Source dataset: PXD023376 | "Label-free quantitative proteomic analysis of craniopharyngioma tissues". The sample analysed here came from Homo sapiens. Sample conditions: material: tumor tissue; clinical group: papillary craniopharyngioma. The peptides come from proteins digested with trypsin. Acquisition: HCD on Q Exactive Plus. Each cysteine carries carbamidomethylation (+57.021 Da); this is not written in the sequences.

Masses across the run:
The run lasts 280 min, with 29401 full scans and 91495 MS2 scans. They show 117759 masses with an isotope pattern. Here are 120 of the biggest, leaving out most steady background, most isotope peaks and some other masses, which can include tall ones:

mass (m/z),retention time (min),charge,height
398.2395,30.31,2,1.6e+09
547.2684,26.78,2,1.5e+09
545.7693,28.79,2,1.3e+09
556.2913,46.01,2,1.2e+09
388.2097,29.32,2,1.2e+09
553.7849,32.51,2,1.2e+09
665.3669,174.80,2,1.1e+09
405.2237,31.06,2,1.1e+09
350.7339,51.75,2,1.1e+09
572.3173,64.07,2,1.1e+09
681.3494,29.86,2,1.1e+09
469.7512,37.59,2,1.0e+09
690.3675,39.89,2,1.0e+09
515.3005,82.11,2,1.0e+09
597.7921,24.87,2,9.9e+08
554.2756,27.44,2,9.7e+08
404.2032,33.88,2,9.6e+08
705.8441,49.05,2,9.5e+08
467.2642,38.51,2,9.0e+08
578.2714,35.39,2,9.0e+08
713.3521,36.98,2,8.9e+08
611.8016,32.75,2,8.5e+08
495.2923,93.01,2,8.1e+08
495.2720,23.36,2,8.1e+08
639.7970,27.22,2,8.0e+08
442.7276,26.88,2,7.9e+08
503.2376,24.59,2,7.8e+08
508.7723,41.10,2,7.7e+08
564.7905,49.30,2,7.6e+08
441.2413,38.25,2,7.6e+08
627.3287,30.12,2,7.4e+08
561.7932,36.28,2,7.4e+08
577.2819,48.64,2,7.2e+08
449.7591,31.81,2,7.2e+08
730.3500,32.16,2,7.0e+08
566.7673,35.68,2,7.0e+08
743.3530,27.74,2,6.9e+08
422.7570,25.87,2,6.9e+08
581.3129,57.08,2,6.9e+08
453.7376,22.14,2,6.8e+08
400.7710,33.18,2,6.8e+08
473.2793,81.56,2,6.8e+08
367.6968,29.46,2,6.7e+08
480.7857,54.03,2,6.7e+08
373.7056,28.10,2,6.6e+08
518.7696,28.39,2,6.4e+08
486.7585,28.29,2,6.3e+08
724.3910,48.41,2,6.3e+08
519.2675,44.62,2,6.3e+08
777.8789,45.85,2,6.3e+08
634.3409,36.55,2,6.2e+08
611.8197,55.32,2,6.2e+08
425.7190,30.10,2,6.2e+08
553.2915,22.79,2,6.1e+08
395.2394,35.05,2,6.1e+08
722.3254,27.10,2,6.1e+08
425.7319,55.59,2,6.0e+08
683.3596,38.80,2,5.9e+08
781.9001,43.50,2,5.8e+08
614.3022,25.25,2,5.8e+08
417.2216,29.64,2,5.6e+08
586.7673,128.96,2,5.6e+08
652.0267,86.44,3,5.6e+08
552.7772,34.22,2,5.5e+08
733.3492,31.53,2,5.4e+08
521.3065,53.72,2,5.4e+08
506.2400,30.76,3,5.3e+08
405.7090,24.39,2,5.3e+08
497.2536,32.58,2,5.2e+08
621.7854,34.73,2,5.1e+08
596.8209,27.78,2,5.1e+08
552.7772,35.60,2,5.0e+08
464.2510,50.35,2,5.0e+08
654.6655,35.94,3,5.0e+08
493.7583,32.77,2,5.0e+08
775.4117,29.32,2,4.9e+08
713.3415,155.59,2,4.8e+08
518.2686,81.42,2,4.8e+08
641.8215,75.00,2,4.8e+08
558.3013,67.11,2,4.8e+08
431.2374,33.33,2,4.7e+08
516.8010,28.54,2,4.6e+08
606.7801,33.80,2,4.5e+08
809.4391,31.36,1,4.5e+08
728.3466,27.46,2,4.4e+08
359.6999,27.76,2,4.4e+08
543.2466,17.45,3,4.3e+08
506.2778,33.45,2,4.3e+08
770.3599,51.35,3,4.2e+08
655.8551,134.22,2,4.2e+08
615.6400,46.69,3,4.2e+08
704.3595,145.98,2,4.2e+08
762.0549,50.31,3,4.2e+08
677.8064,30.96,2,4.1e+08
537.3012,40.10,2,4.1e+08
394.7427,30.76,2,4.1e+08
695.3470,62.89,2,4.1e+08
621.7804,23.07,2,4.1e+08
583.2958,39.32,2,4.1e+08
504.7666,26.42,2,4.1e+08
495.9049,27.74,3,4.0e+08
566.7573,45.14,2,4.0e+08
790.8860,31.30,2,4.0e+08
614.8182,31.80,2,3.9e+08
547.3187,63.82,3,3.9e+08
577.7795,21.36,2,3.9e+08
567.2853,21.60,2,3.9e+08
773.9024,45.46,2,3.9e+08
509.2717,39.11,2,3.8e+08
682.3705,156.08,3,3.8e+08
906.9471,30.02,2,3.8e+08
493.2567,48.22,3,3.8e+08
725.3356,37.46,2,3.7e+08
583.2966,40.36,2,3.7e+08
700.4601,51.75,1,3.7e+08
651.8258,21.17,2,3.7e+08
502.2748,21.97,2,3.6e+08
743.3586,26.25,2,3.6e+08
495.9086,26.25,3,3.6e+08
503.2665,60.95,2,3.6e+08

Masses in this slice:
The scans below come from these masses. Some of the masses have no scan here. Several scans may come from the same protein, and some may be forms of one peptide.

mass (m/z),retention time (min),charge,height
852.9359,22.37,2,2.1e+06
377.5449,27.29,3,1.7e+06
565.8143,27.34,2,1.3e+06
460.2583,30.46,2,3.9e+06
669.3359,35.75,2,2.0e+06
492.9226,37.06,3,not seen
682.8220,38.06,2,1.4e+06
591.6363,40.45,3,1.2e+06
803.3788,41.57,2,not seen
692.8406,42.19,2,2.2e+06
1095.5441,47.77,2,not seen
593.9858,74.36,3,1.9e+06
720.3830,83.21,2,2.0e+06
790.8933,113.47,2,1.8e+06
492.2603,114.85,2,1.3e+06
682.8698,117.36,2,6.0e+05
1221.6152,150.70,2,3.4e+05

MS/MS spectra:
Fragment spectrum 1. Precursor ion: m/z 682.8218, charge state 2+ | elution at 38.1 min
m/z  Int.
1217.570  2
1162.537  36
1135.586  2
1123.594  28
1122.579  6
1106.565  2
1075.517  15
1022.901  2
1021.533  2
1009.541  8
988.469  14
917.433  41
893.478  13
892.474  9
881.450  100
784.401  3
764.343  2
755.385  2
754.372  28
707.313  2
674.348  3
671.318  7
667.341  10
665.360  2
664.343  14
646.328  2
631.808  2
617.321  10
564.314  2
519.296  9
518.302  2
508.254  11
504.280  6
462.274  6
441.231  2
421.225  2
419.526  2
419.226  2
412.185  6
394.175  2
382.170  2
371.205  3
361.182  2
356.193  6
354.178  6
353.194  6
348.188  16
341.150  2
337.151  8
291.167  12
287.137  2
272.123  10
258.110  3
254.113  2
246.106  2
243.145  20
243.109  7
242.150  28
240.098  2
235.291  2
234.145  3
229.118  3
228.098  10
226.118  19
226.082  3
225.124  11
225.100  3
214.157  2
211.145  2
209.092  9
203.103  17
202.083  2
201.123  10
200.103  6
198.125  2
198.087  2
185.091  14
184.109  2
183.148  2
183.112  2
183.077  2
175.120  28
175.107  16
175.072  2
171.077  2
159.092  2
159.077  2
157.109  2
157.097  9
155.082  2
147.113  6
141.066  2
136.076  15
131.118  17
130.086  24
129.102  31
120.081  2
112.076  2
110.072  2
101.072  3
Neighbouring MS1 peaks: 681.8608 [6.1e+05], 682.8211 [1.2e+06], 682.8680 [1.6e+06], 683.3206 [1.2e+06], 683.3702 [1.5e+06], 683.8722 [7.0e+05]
Putative peptide: TTSSAYSYSLER [near certain, 99%]
Peak labels:
| m/z | ion |
|---|---|
| 175.120 | y1 |
| 504.280 | y4 |
| 667.341 | y5 |
| 754.372 | y6 |
| 917.433 | y7 |
| 988.469 | y8 |
| 1075.517 | y9 |
| 1162.537 | y10 |
| 203.103 | b2 |
| 157.109 | y1-H2O |
| 287.137 | y2-NH3 |
| 185.091 | b2-H2O |
| 272.123 | b3-H2O |
| 175.107 | a2 |
| 228.098 | internal SSA-H2O |
| 246.106 | internal SSA |
| 136.076 | Imm-Y |

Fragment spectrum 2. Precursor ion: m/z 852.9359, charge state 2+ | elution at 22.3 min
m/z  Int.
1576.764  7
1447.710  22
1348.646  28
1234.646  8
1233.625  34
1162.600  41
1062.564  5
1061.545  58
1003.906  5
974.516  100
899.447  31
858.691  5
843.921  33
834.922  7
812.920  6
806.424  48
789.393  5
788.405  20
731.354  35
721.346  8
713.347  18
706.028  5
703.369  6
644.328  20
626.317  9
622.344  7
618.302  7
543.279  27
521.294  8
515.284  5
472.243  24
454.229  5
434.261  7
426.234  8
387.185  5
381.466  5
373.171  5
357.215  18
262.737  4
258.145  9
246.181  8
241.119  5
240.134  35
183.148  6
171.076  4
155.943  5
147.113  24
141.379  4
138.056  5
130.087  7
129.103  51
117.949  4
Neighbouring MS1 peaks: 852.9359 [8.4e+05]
Putative peptide: KEVDATSPAPSTSSTVK [near certain, 99%]
Peak labels:
| m/z | ion |
|---|---|
| 147.113 | y1 |
| 246.181 | y2 |
| 434.261 | y4 |
| 521.294 | y5 |
| 622.344 | y6 |
| 806.424 | y8 |
| 974.516 | y10 |
| 1061.545 | y11 |
| 1162.600 | y12 |
| 1233.625 | y13 |
| 1348.646 | y14 |
| 1447.710 | y15 |
| 1576.764 | y16 |
| 258.145 | b2 |
| 357.215 | b3 |
| 472.243 | b4 |
| 543.279 | b5 |
| 644.328 | b6 |
| 731.354 | b7 |
| 899.447 | b9 |
| 129.103 | y1-H2O |
| 130.087 | y1-NH3 |
| 788.405 | y8-H2O |
| 789.393 | y8-NH3 |
| 240.134 | b2-H2O |
| 241.119 | b2-NH3 |
| 454.229 | b4-H2O |
| 626.317 | b6-H2O |
| 713.347 | b7-H2O |
| 721.346 | b15-H2O²⁺ |
| 515.284 | a5 |
| 843.921 | precursor-H2O²⁺ |
| 373.171 | internal PSTS |
| 387.185 | internal VDAT |

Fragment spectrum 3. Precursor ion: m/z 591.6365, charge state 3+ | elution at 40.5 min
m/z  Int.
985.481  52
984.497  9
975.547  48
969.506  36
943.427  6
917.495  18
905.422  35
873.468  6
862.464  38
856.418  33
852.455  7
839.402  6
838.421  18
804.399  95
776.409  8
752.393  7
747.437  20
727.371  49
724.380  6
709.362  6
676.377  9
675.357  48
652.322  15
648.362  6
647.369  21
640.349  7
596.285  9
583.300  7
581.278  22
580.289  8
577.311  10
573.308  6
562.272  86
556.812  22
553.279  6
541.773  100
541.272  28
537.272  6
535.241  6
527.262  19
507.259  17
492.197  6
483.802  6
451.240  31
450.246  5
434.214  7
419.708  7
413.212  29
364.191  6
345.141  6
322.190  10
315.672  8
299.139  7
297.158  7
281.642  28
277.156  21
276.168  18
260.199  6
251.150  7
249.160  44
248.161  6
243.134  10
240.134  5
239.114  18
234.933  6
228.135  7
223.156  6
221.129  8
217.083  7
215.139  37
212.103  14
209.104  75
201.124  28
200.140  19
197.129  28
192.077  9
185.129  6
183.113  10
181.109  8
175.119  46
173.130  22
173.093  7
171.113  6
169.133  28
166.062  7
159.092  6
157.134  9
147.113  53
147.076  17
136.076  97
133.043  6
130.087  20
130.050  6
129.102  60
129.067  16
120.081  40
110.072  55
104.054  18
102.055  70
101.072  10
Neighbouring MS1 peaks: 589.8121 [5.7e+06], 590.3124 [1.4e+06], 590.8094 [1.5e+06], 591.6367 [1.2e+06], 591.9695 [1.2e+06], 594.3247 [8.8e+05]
Putative peptide: RNYQLELESLNHEK [near certain, 99%]
Peak labels:
| m/z | ion |
|---|---|
| 147.113 | y1 |
| 413.212 | y3 |
| 527.262 | y4 |
| 640.349 | y5 |
| 727.371 | y6 |
| 364.191 | y6²⁺ |
| 856.418 | y7 |
| 969.506 | y8 |
| 434.214 | b3 |
| 562.272 | b4 |
| 281.642 | b4²⁺ |
| 675.357 | b5 |
| 804.399 | b6 |
| 917.495 | b7 |
| 129.102 | y1-H2O |
| 130.087 | y1-NH3 |
| 709.362 | y6-H2O |
| 838.421 | y7-H2O |
| 839.402 | y7-NH3 |
| 419.708 | y7-H2O²⁺ |
| 541.272 | y9-NH3²⁺ |
| 450.246 | b7-H2O²⁺ |
| 776.409 | a6 |
| 101.072 | Imm-Q |
| 102.055 | Imm-E |
| 110.072 | Imm-H |
| 136.076 | Imm-Y |

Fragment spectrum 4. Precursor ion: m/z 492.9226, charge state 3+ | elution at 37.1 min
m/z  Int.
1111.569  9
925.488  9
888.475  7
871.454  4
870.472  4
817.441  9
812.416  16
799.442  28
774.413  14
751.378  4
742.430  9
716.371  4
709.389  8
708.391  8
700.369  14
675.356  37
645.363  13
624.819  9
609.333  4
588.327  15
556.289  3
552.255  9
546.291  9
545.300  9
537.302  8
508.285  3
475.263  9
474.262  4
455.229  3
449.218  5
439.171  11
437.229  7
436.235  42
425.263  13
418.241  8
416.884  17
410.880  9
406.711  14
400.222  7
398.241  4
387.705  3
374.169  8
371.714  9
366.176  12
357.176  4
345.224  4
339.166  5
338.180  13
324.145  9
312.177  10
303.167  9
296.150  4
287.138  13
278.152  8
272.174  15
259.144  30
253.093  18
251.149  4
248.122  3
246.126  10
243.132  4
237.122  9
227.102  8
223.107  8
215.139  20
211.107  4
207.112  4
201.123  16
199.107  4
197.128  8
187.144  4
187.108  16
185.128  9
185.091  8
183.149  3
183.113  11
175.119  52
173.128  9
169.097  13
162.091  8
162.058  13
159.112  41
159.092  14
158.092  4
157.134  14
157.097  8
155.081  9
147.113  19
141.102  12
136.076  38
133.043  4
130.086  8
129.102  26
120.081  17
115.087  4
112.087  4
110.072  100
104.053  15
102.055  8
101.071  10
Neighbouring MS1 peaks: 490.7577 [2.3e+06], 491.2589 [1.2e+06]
Putative peptide: LDHWIHSYLHR [near certain, 99%]
Peak labels:
| m/z | ion |
|---|---|
| 175.119 | y1 |
| 312.177 | y2 |
| 425.263 | y3 |
| 588.327 | y4 |
| 675.356 | y5 |
| 338.180 | y5²⁺ |
| 812.416 | y6 |
| 406.711 | y6²⁺ |
| 925.488 | y7 |
| 1111.569 | y8 |
| 556.289 | y8²⁺ |
| 624.819 | y9²⁺ |
| 416.884 | y9³⁺ |
| 366.176 | b3 |
| 552.255 | b4 |
| 158.092 | y1-NH3 |
| 211.107 | b2-H2O |
| 201.123 | a2 |
| 437.229 | internal HWI |
| 439.171 | internal DHW |
| 110.072 | Imm-H |
| 112.087 | Imm-R-NH3 |
| 136.076 | Imm-Y |
| 159.092 | Imm-W |
Probably co-isolated: IAGPGLGSGVR [z=2] - b2 185.128, y4 418.241, y5 475.263, y7 645.363, y9 799.442, y10 870.472

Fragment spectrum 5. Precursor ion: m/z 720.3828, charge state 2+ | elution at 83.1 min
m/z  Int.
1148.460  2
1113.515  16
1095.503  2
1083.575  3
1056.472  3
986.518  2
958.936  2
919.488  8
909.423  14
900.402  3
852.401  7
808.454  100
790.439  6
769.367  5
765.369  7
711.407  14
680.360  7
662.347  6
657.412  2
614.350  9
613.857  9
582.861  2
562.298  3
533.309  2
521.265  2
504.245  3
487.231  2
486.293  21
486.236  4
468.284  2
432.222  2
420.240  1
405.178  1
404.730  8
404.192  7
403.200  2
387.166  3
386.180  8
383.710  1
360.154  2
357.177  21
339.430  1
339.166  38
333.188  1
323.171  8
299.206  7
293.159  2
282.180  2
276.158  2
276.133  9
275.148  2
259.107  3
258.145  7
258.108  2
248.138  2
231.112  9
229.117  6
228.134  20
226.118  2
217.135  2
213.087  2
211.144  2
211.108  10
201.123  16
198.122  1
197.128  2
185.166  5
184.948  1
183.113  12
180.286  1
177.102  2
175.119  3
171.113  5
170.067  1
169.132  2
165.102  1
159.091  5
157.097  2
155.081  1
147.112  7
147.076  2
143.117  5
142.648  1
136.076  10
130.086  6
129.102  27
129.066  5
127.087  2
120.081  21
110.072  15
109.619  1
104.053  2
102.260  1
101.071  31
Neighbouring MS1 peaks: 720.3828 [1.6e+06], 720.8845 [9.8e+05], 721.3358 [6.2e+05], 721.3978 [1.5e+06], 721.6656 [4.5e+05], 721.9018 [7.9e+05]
Putative peptide: EVQFQPPGAPLEK [near certain, 99%]
Peak labels:
| m/z | ion |
|---|---|
| 147.112 | y1 |
| 276.158 | y2 |
| 486.293 | y4 |
| 614.350 | y6 |
| 711.407 | y7 |
| 808.454 | y8 |
| 404.730 | y8²⁺ |
| 1083.575 | y10 |
| 229.117 | b2 |
| 357.177 | b3 |
| 504.245 | b4 |
| 129.102 | y1-H2O |
| 130.086 | y1-NH3 |
| 258.145 | y2-H2O |
| 468.284 | y4-H2O |
| 790.439 | y8-H2O |
| 919.488 | y9-NH3 |
| 211.108 | b2-H2O |
| 339.166 | b3-H2O |
| 486.236 | b4-H2O |
| 201.123 | a2 |
| 127.087 | internal PG-CO |
| 129.066 | internal GA |
| 155.081 | internal PG |
| 198.122 | internal QP-CO |
| 211.144 | internal PL |
| 226.118 | internal QP |
| 228.134 | internal VQ |
| 248.138 | internal QF-CO |
| 276.133 | internal QF |
| 282.180 | internal APL |
| 323.171 | internal QPP |
| 404.192 | internal QFQ |
| 533.309 | internal PPGAPL |
| 101.071 | Imm-Q |
| 120.081 | Imm-F |

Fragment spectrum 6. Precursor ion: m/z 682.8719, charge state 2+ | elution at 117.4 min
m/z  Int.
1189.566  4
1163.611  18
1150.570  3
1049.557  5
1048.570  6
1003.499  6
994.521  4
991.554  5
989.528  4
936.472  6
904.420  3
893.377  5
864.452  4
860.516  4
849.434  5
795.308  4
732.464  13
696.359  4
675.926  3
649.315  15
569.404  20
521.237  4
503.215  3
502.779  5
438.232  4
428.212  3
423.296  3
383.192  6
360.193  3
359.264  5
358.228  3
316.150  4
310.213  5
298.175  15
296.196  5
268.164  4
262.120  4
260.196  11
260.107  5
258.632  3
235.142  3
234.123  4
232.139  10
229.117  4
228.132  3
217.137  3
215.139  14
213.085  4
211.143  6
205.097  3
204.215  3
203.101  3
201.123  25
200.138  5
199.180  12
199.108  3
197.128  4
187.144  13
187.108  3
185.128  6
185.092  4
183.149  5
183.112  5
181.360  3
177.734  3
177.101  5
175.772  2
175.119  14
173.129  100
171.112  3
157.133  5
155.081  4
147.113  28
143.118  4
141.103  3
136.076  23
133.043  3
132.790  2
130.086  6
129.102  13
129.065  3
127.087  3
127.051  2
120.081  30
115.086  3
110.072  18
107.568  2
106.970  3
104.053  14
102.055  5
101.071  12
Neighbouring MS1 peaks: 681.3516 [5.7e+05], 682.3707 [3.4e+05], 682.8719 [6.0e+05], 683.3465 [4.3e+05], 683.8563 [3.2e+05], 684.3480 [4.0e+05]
Putative peptide: SIDGMQYPIVIK via the M+1 peak [very likely, 90%]
Peak labels:
| m/z | ion |
|---|---|
| 147.113 | y1 |
| 260.196 | y2 |
| 359.264 | y3 |
| 569.404 | y5 |
| 732.464 | y6 |
| 860.516 | y7 |
| 991.554 | y8 |
| 1163.611 | y10 |
| 201.123 | b2 |
| 316.150 | b3 |
| 129.102 | y1-H2O |
| 130.086 | y1-NH3 |
| 183.112 | b2-H2O |
| 173.129 | a2 |
| 183.149 | internal PI-CO |
| 211.143 | internal PI |
| 229.117 | internal ID |
| 260.107 | internal MQ |
| 310.213 | internal PIV |
| 423.296 | internal PIVI |
| 101.071 | Imm-Q |
| 104.053 | Imm-M |
| 136.076 | Imm-Y |

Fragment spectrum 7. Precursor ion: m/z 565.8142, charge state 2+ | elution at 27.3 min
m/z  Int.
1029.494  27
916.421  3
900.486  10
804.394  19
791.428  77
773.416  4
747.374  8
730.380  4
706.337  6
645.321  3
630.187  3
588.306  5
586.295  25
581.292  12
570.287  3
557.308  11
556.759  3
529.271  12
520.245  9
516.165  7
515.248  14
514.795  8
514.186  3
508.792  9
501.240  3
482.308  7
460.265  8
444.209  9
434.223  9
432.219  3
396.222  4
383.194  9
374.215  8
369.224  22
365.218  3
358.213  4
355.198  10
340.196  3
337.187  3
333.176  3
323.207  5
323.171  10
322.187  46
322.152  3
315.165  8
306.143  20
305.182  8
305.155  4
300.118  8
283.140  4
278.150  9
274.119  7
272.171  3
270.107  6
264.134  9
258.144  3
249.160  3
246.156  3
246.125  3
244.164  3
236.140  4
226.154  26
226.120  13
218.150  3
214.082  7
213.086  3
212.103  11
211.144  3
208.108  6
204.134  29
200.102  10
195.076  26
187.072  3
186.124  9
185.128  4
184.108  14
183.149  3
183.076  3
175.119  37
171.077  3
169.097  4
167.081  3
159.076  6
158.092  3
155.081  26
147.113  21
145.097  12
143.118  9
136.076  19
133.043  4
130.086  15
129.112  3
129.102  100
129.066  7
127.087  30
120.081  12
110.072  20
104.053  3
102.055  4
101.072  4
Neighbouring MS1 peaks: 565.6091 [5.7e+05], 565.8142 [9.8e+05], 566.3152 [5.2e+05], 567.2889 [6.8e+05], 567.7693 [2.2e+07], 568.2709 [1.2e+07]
Putative peptide: NPKPIFTEGK [near certain, 99%]
Peak labels:
| m/z | ion |
|---|---|
| 147.113 | y1 |
| 204.134 | y2 |
| 333.176 | y3 |
| 434.223 | y4 |
| 581.292 | y5 |
| 791.428 | y7 |
| 396.222 | y7²⁺ |
| 460.265 | y8²⁺ |
| 508.792 | y9²⁺ |
| 212.103 | b2 |
| 340.196 | b3 |
| 129.102 | y1-H2O |
| 130.086 | y1-NH3 |
| 186.124 | y2-H2O |
| 315.165 | y3-H2O |
| 773.416 | y7-H2O |
| 195.076 | b2-NH3 |
| 322.187 | b3-H2O |
| 323.171 | b3-NH3 |
| 184.108 | a2 |
| 323.207 | internal PKP |
| 358.213 | internal PIF |
| 588.306 | internal PIFTE |
| 645.321 | internal PIFTEG |
| 102.055 | Imm-E |
| 120.081 | Imm-F |

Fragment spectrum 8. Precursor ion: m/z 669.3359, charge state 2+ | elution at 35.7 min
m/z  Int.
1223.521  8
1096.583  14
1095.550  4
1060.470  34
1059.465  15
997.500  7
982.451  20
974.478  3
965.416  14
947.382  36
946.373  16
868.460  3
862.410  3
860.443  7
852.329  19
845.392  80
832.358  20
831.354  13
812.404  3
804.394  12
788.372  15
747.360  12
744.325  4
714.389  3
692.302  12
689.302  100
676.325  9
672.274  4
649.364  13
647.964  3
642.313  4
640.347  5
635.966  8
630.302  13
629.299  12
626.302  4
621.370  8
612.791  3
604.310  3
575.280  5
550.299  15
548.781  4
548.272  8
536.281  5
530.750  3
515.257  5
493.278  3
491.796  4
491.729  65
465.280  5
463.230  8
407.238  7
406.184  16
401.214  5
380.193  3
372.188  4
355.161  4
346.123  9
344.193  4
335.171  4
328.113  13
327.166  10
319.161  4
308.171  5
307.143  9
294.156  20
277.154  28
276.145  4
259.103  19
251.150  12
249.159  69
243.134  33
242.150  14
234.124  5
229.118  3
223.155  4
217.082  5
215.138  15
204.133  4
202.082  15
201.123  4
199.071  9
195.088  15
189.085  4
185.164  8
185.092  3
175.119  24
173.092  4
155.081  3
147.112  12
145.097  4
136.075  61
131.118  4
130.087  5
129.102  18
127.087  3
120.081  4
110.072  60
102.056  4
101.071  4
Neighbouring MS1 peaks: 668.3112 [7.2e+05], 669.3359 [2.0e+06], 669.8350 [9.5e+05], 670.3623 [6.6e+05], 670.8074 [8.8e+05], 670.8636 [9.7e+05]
Putative peptide: IEIHGVPADCAR [near certain, 99%]
Peak labels:
| m/z | ion |
|---|---|
| 175.119 | y1 |
| 406.184 | y3 |
| 689.302 | y6 |
| 788.372 | y7 |
| 845.392 | y8 |
| 982.451 | y9 |
| 491.729 | y9²⁺ |
| 548.272 | y10²⁺ |
| 612.791 | y11²⁺ |
| 243.134 | b2 |
| 493.278 | b4 |
| 550.299 | b5 |
| 649.364 | b6 |
| 672.274 | y6-NH3 |
| 965.416 | y9-NH3 |
| 215.138 | a2 |
| 465.280 | a4 |
| 621.370 | a6 |
| 294.156 | internal HGV |
| 308.171 | internal IHG |
| 380.193 | internal EIH |
| 407.238 | internal IHGV |
| 102.056 | Imm-E |
| 110.072 | Imm-H |

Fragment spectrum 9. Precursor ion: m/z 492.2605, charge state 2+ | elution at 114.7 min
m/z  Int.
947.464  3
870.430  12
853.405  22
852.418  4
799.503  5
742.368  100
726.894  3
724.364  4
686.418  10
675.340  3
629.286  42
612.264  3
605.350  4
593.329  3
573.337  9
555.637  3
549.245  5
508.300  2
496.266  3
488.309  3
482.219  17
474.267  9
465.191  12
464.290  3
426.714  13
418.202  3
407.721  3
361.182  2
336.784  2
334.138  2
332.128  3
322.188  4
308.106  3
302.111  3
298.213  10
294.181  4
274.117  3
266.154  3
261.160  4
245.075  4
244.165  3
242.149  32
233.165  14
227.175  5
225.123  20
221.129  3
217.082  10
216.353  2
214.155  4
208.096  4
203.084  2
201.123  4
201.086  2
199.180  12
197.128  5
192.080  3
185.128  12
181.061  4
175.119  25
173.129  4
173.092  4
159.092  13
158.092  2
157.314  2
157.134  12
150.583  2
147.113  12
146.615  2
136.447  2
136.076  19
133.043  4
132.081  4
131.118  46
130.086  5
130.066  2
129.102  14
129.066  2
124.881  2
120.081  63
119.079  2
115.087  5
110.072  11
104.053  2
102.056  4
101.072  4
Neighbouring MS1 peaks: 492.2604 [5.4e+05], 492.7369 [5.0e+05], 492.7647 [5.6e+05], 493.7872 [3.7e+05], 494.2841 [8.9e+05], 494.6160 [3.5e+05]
Putative peptide: LQLFCFR [near certain, 99%]
Peak labels:
| m/z | ion |
|---|---|
| 175.119 | y1 |
| 322.188 | y2 |
| 482.219 | y3 |
| 629.286 | y4 |
| 742.368 | y5 |
| 870.430 | y6 |
| 242.149 | b2 |
| 158.092 | y1-NH3 |
| 465.191 | y3-NH3 |
| 612.264 | y4-NH3 |
| 853.405 | y6-NH3 |
| 225.123 | b2-NH3 |
| 214.155 | a2 |
| 233.165 | internal LF-CO |
| 261.160 | internal LF |
| 308.106 | internal FC |
| 549.245 | internal QLFC |
| 101.072 | Imm-Q |
| 120.081 | Imm-F |
| 133.043 | Imm-C(cam) |

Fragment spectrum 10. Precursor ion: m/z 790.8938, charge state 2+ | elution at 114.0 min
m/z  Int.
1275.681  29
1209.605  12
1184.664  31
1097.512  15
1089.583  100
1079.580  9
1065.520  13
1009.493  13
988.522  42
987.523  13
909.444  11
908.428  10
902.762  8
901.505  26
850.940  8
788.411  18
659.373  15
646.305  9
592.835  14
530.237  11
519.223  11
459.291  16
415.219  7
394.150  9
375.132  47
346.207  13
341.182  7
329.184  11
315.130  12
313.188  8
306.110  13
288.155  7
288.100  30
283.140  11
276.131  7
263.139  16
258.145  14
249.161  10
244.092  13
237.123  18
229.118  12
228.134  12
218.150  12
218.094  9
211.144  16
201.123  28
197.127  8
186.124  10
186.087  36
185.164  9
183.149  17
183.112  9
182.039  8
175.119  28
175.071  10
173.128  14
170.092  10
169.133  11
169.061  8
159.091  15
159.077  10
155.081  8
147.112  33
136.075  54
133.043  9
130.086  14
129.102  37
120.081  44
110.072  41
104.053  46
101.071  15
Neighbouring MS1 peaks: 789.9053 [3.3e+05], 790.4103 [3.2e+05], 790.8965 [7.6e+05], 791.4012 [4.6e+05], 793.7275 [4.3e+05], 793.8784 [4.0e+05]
Putative peptide: SSMSVTSLEAELQAK [near certain, 99%]
Peak labels:
| m/z | ion |
|---|---|
| 147.112 | y1 |
| 218.150 | y2 |
| 346.207 | y3 |
| 459.291 | y4 |
| 659.373 | y6 |
| 788.411 | y7 |
| 901.505 | y8 |
| 988.522 | y9 |
| 1089.583 | y10 |
| 1275.681 | y12 |
| 175.071 | b2 |
| 306.110 | b3 |
| 129.102 | y1-H2O |
| 130.086 | y1-NH3 |
| 201.123 | y2-NH3 |
| 329.184 | y3-NH3 |
| 288.100 | b3-H2O |
| 375.132 | b4-H2O |
| 288.155 | internal SVT |
| 313.188 | internal LQA |
| 101.071 | Imm-Q |
| 104.053 | Imm-M |

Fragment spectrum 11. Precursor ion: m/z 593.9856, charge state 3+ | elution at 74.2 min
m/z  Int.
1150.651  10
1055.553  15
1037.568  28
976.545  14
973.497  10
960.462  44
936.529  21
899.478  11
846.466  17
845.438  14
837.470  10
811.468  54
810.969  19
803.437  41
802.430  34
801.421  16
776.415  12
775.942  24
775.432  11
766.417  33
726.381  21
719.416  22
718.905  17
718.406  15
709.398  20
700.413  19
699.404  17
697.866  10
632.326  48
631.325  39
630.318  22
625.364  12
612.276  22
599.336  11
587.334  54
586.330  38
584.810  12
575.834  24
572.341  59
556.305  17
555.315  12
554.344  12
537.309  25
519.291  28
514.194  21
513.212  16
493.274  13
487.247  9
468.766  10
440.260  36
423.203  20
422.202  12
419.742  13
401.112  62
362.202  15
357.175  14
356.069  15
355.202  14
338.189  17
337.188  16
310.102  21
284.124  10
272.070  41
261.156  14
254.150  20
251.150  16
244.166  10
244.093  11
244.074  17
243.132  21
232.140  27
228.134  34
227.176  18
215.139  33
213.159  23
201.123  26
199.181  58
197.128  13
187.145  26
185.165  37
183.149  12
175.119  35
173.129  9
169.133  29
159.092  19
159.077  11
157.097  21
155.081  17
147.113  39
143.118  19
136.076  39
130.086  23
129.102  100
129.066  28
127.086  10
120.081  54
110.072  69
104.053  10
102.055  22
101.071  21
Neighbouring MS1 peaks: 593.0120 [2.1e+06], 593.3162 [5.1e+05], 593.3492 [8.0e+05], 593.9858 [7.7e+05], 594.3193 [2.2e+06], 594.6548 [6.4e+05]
Putative peptide: QCELVITGIGHPITNK [near certain, 99%]
Peak labels:
| m/z | ion |
|---|---|
| 147.113 | y1 |
| 261.156 | y2 |
| 362.202 | y3 |
| 572.341 | y5 |
| 709.398 | y6 |
| 355.202 | y6²⁺ |
| 766.417 | y7 |
| 440.260 | y8²⁺ |
| 936.529 | y9 |
| 468.766 | y9²⁺ |
| 1037.568 | y10 |
| 519.291 | y10²⁺ |
| 1150.651 | y11 |
| 575.834 | y11²⁺ |
| 625.364 | y12²⁺ |
| 129.102 | y1-H2O |
| 130.086 | y1-NH3 |
| 555.315 | y5-NH3 |
| 272.070 | b2-NH3 |
| 401.112 | b3-NH3 |
| 513.212 | b4-H2O |
| 514.194 | b4-NH3 |
| 612.276 | b5-H2O |
| 101.071 | a1 |
| 228.134 | internal GIG |
| 102.055 | Imm-E |
| 110.072 | Imm-H |

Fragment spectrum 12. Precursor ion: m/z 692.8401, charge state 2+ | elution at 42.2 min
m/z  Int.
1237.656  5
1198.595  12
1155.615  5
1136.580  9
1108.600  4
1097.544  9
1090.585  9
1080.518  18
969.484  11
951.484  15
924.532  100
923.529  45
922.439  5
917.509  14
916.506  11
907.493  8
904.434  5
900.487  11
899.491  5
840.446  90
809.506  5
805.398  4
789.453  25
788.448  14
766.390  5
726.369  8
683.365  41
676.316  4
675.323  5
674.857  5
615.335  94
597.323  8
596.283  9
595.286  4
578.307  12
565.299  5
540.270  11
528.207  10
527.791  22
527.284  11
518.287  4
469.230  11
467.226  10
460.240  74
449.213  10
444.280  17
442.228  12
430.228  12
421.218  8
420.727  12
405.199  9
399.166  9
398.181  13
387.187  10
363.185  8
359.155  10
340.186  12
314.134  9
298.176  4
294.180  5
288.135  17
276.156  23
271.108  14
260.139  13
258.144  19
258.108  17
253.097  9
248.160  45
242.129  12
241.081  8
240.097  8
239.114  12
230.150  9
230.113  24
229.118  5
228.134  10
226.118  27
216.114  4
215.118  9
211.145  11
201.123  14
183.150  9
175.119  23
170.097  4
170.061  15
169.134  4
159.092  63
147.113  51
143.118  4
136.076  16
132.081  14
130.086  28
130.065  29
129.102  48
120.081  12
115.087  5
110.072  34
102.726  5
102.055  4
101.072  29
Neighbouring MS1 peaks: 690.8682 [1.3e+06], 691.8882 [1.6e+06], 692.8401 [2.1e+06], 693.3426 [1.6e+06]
Putative peptide: WTQEPQPLEEK [near certain, 99%]
Peak labels:
| m/z | ion |
|---|---|
| 147.113 | y1 |
| 276.156 | y2 |
| 405.199 | y3 |
| 518.287 | y4 |
| 615.335 | y5 |
| 840.446 | y7 |
| 420.727 | y7²⁺ |
| 969.484 | y8 |
| 1097.544 | y9 |
| 1198.595 | y10 |
| 288.135 | b2 |
| 129.102 | y1-H2O |
| 130.086 | y1-NH3 |
| 258.144 | y2-H2O |
| 387.187 | y3-H2O |
| 597.323 | y5-H2O |
| 726.369 | y6-NH3 |
| 951.484 | y8-H2O |
| 1080.518 | y9-NH3 |
| 540.270 | y9-H2O²⁺ |
| 398.181 | b3-H2O |
| 399.166 | b3-NH3 |
| 528.207 | b4-NH3 |
| 260.139 | a2 |
| 340.186 | internal PLE |
| 359.155 | internal TQE |
| 469.230 | internal PLEE |
| 565.299 | internal PQPLE |
| 101.072 | Imm-Q |
| 102.055 | Imm-E |
| 159.092 | Imm-W |

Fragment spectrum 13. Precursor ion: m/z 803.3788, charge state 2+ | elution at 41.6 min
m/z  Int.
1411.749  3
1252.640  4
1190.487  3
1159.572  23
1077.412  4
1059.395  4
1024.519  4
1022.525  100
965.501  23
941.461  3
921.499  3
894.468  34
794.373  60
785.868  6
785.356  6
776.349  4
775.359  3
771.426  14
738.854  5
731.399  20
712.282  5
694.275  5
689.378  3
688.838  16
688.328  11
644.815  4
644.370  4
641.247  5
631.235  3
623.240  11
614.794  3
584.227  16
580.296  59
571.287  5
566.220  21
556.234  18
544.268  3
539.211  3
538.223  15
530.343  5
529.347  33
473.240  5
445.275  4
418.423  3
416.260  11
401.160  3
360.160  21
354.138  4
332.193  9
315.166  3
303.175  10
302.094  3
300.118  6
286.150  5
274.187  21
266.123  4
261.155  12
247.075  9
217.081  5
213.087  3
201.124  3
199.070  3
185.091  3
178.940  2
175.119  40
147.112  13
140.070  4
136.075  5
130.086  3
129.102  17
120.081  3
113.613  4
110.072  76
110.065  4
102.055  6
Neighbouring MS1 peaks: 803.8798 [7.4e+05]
Putative peptide: ETSEHGAYSDLLQR [near certain, 99%]
Peak labels:
| m/z | ion |
|---|---|
| 175.119 | y1 |
| 303.175 | y2 |
| 416.260 | y3 |
| 529.347 | y4 |
| 644.370 | y5 |
| 731.399 | y6 |
| 894.468 | y7 |
| 965.501 | y8 |
| 1022.525 | y9 |
| 1159.572 | y10 |
| 580.296 | y10²⁺ |
| 644.815 | y11²⁺ |
| 688.328 | y12²⁺ |
| 738.854 | y13²⁺ |
| 584.227 | b5 |
| 641.247 | b6 |
| 712.282 | b7 |
| 1077.412 | b10 |
| 539.211 | b10²⁺ |
| 1190.487 | b11 |
| 286.150 | y2-NH3 |
| 571.287 | y10-H2O²⁺ |
| 213.087 | b2-H2O |
| 300.118 | b3-H2O |
| 566.220 | b5-H2O |
| 623.240 | b6-H2O |
| 694.275 | b7-H2O |
| 1059.395 | b10-H2O |
| 102.055 | a1 |
| 556.234 | a5 |
| 794.373 | precursor-H2O²⁺ |
| 199.070 | internal SE-H2O |
| 217.081 | internal SE |
| 266.123 | internal HGA |
| 354.138 | internal SEH |
| 110.072 | Imm-H |
| 136.075 | Imm-Y |

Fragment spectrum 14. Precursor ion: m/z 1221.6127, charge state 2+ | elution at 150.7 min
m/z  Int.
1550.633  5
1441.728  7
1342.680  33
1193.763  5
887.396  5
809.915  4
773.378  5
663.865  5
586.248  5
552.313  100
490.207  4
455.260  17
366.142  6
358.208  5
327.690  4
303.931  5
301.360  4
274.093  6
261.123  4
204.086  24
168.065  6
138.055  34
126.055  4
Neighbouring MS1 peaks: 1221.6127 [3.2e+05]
Putative peptide: VISPTGNEAMVPSVCFTVPPPNK via the M+1 peak [toss-up, 55%]
Peak labels:
| m/z | ion |
|---|---|
| 358.208 | y3 |
| 455.260 | y4 |
| 552.313 | y5 |
| 1342.680 | y12 |

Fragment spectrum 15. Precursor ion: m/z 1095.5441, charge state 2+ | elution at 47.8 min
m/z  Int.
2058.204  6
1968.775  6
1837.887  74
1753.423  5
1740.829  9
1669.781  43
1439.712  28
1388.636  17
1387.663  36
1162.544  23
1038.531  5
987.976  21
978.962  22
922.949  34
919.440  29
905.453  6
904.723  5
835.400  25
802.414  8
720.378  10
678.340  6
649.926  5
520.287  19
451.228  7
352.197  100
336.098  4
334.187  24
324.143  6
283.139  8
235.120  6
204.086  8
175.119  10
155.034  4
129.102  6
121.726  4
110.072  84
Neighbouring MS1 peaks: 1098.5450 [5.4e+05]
Putative peptide: TLHPAPNAPQPCQVSSLSER via the M+1 peak [very likely, 90%]
Peak labels:
| m/z | ion |
|---|---|
| 175.119 | y1 |
| 678.340 | y6 |
| 905.453 | y8 |
| 1162.544 | y10 |
| 1387.663 | y12 |
| 1669.781 | y15 |
| 835.400 | y15²⁺ |
| 1740.829 | y16 |
| 1837.887 | y17 |
| 919.440 | y17²⁺ |
| 987.976 | y18²⁺ |
| 352.197 | b3 |
| 520.287 | b5 |
| 802.414 | b8 |
| 978.962 | y18-H2O²⁺ |
| 334.187 | b3-H2O |
| 235.120 | internal HP |
| 283.139 | internal APN |
| 451.228 | internal PAPNA |
| 110.072 | Imm-H |

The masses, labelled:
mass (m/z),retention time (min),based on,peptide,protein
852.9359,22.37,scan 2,KEVDATSPAPSTSSTVK,IFI16
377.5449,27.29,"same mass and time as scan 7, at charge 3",NPKPIFTEGK,PDPR
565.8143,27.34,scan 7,NPKPIFTEGK,PDPR
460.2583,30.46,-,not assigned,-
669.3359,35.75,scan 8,IEIHGVPADCAR,PLCD3
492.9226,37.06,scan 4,LDHWIHSYLHR,PLCD3
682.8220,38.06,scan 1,TTSSAYSYSLER,PDPR
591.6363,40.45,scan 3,RNYQLELESLNHEK,DST
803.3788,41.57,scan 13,ETSEHGAYSDLLQR,DST
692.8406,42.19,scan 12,WTQEPQPLEEK,DST
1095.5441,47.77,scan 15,TLHPAPNAPQPCQVSSLSER via the M+1 peak,PLCD3
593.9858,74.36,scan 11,QCELVITGIGHPITNK,DST
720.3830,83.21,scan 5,EVQFQPPGAPLEK,DST
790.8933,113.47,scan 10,SSMSVTSLEAELQAK,SFXN1
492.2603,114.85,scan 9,LQLFCFR,IFI16
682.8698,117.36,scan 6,SIDGMQYPIVIK via the M+1 peak,-
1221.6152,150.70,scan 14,VISPTGNEAMVPSVCFTVPPPNK via the M+1 peak (uncertain),"DST (or a close relative), if the peptide is right"

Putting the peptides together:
- Scans 1 and 7: 2 peptides of Pyruvate dehydrogenase phosphatase regulatory subunit, mitochondrial (PDPR, Q8NCN5). These scans cover residues 308-317 and 799-810 of its 879 residues.
- Scans 2 and 9: 2 peptides of Gamma-interferon-inducible protein 16 (IFI16, Q16666). These scans cover residues 100-116 and 362-368 of its 785 residues.
- Scans 3, 5, 11, 12 and 13: 5 peptides of Isoform 3 of Dystonin (DST, Q03001-3). These scans cover residues 1112-1125, 1467-1480, 1914-1924, 1936-1948 and 2519-2534 of its 2649 residues. Scan 14 may belong here too.
- Scans 4, 8 and 15: 3 peptides of 1-phosphatidylinositol 4,5-bisphosphate phosphodiesterase delta-3 (PLCD3, Q8N3E9). These scans cover residues 183-193, 542-561 and 690-701 of its 789 residues.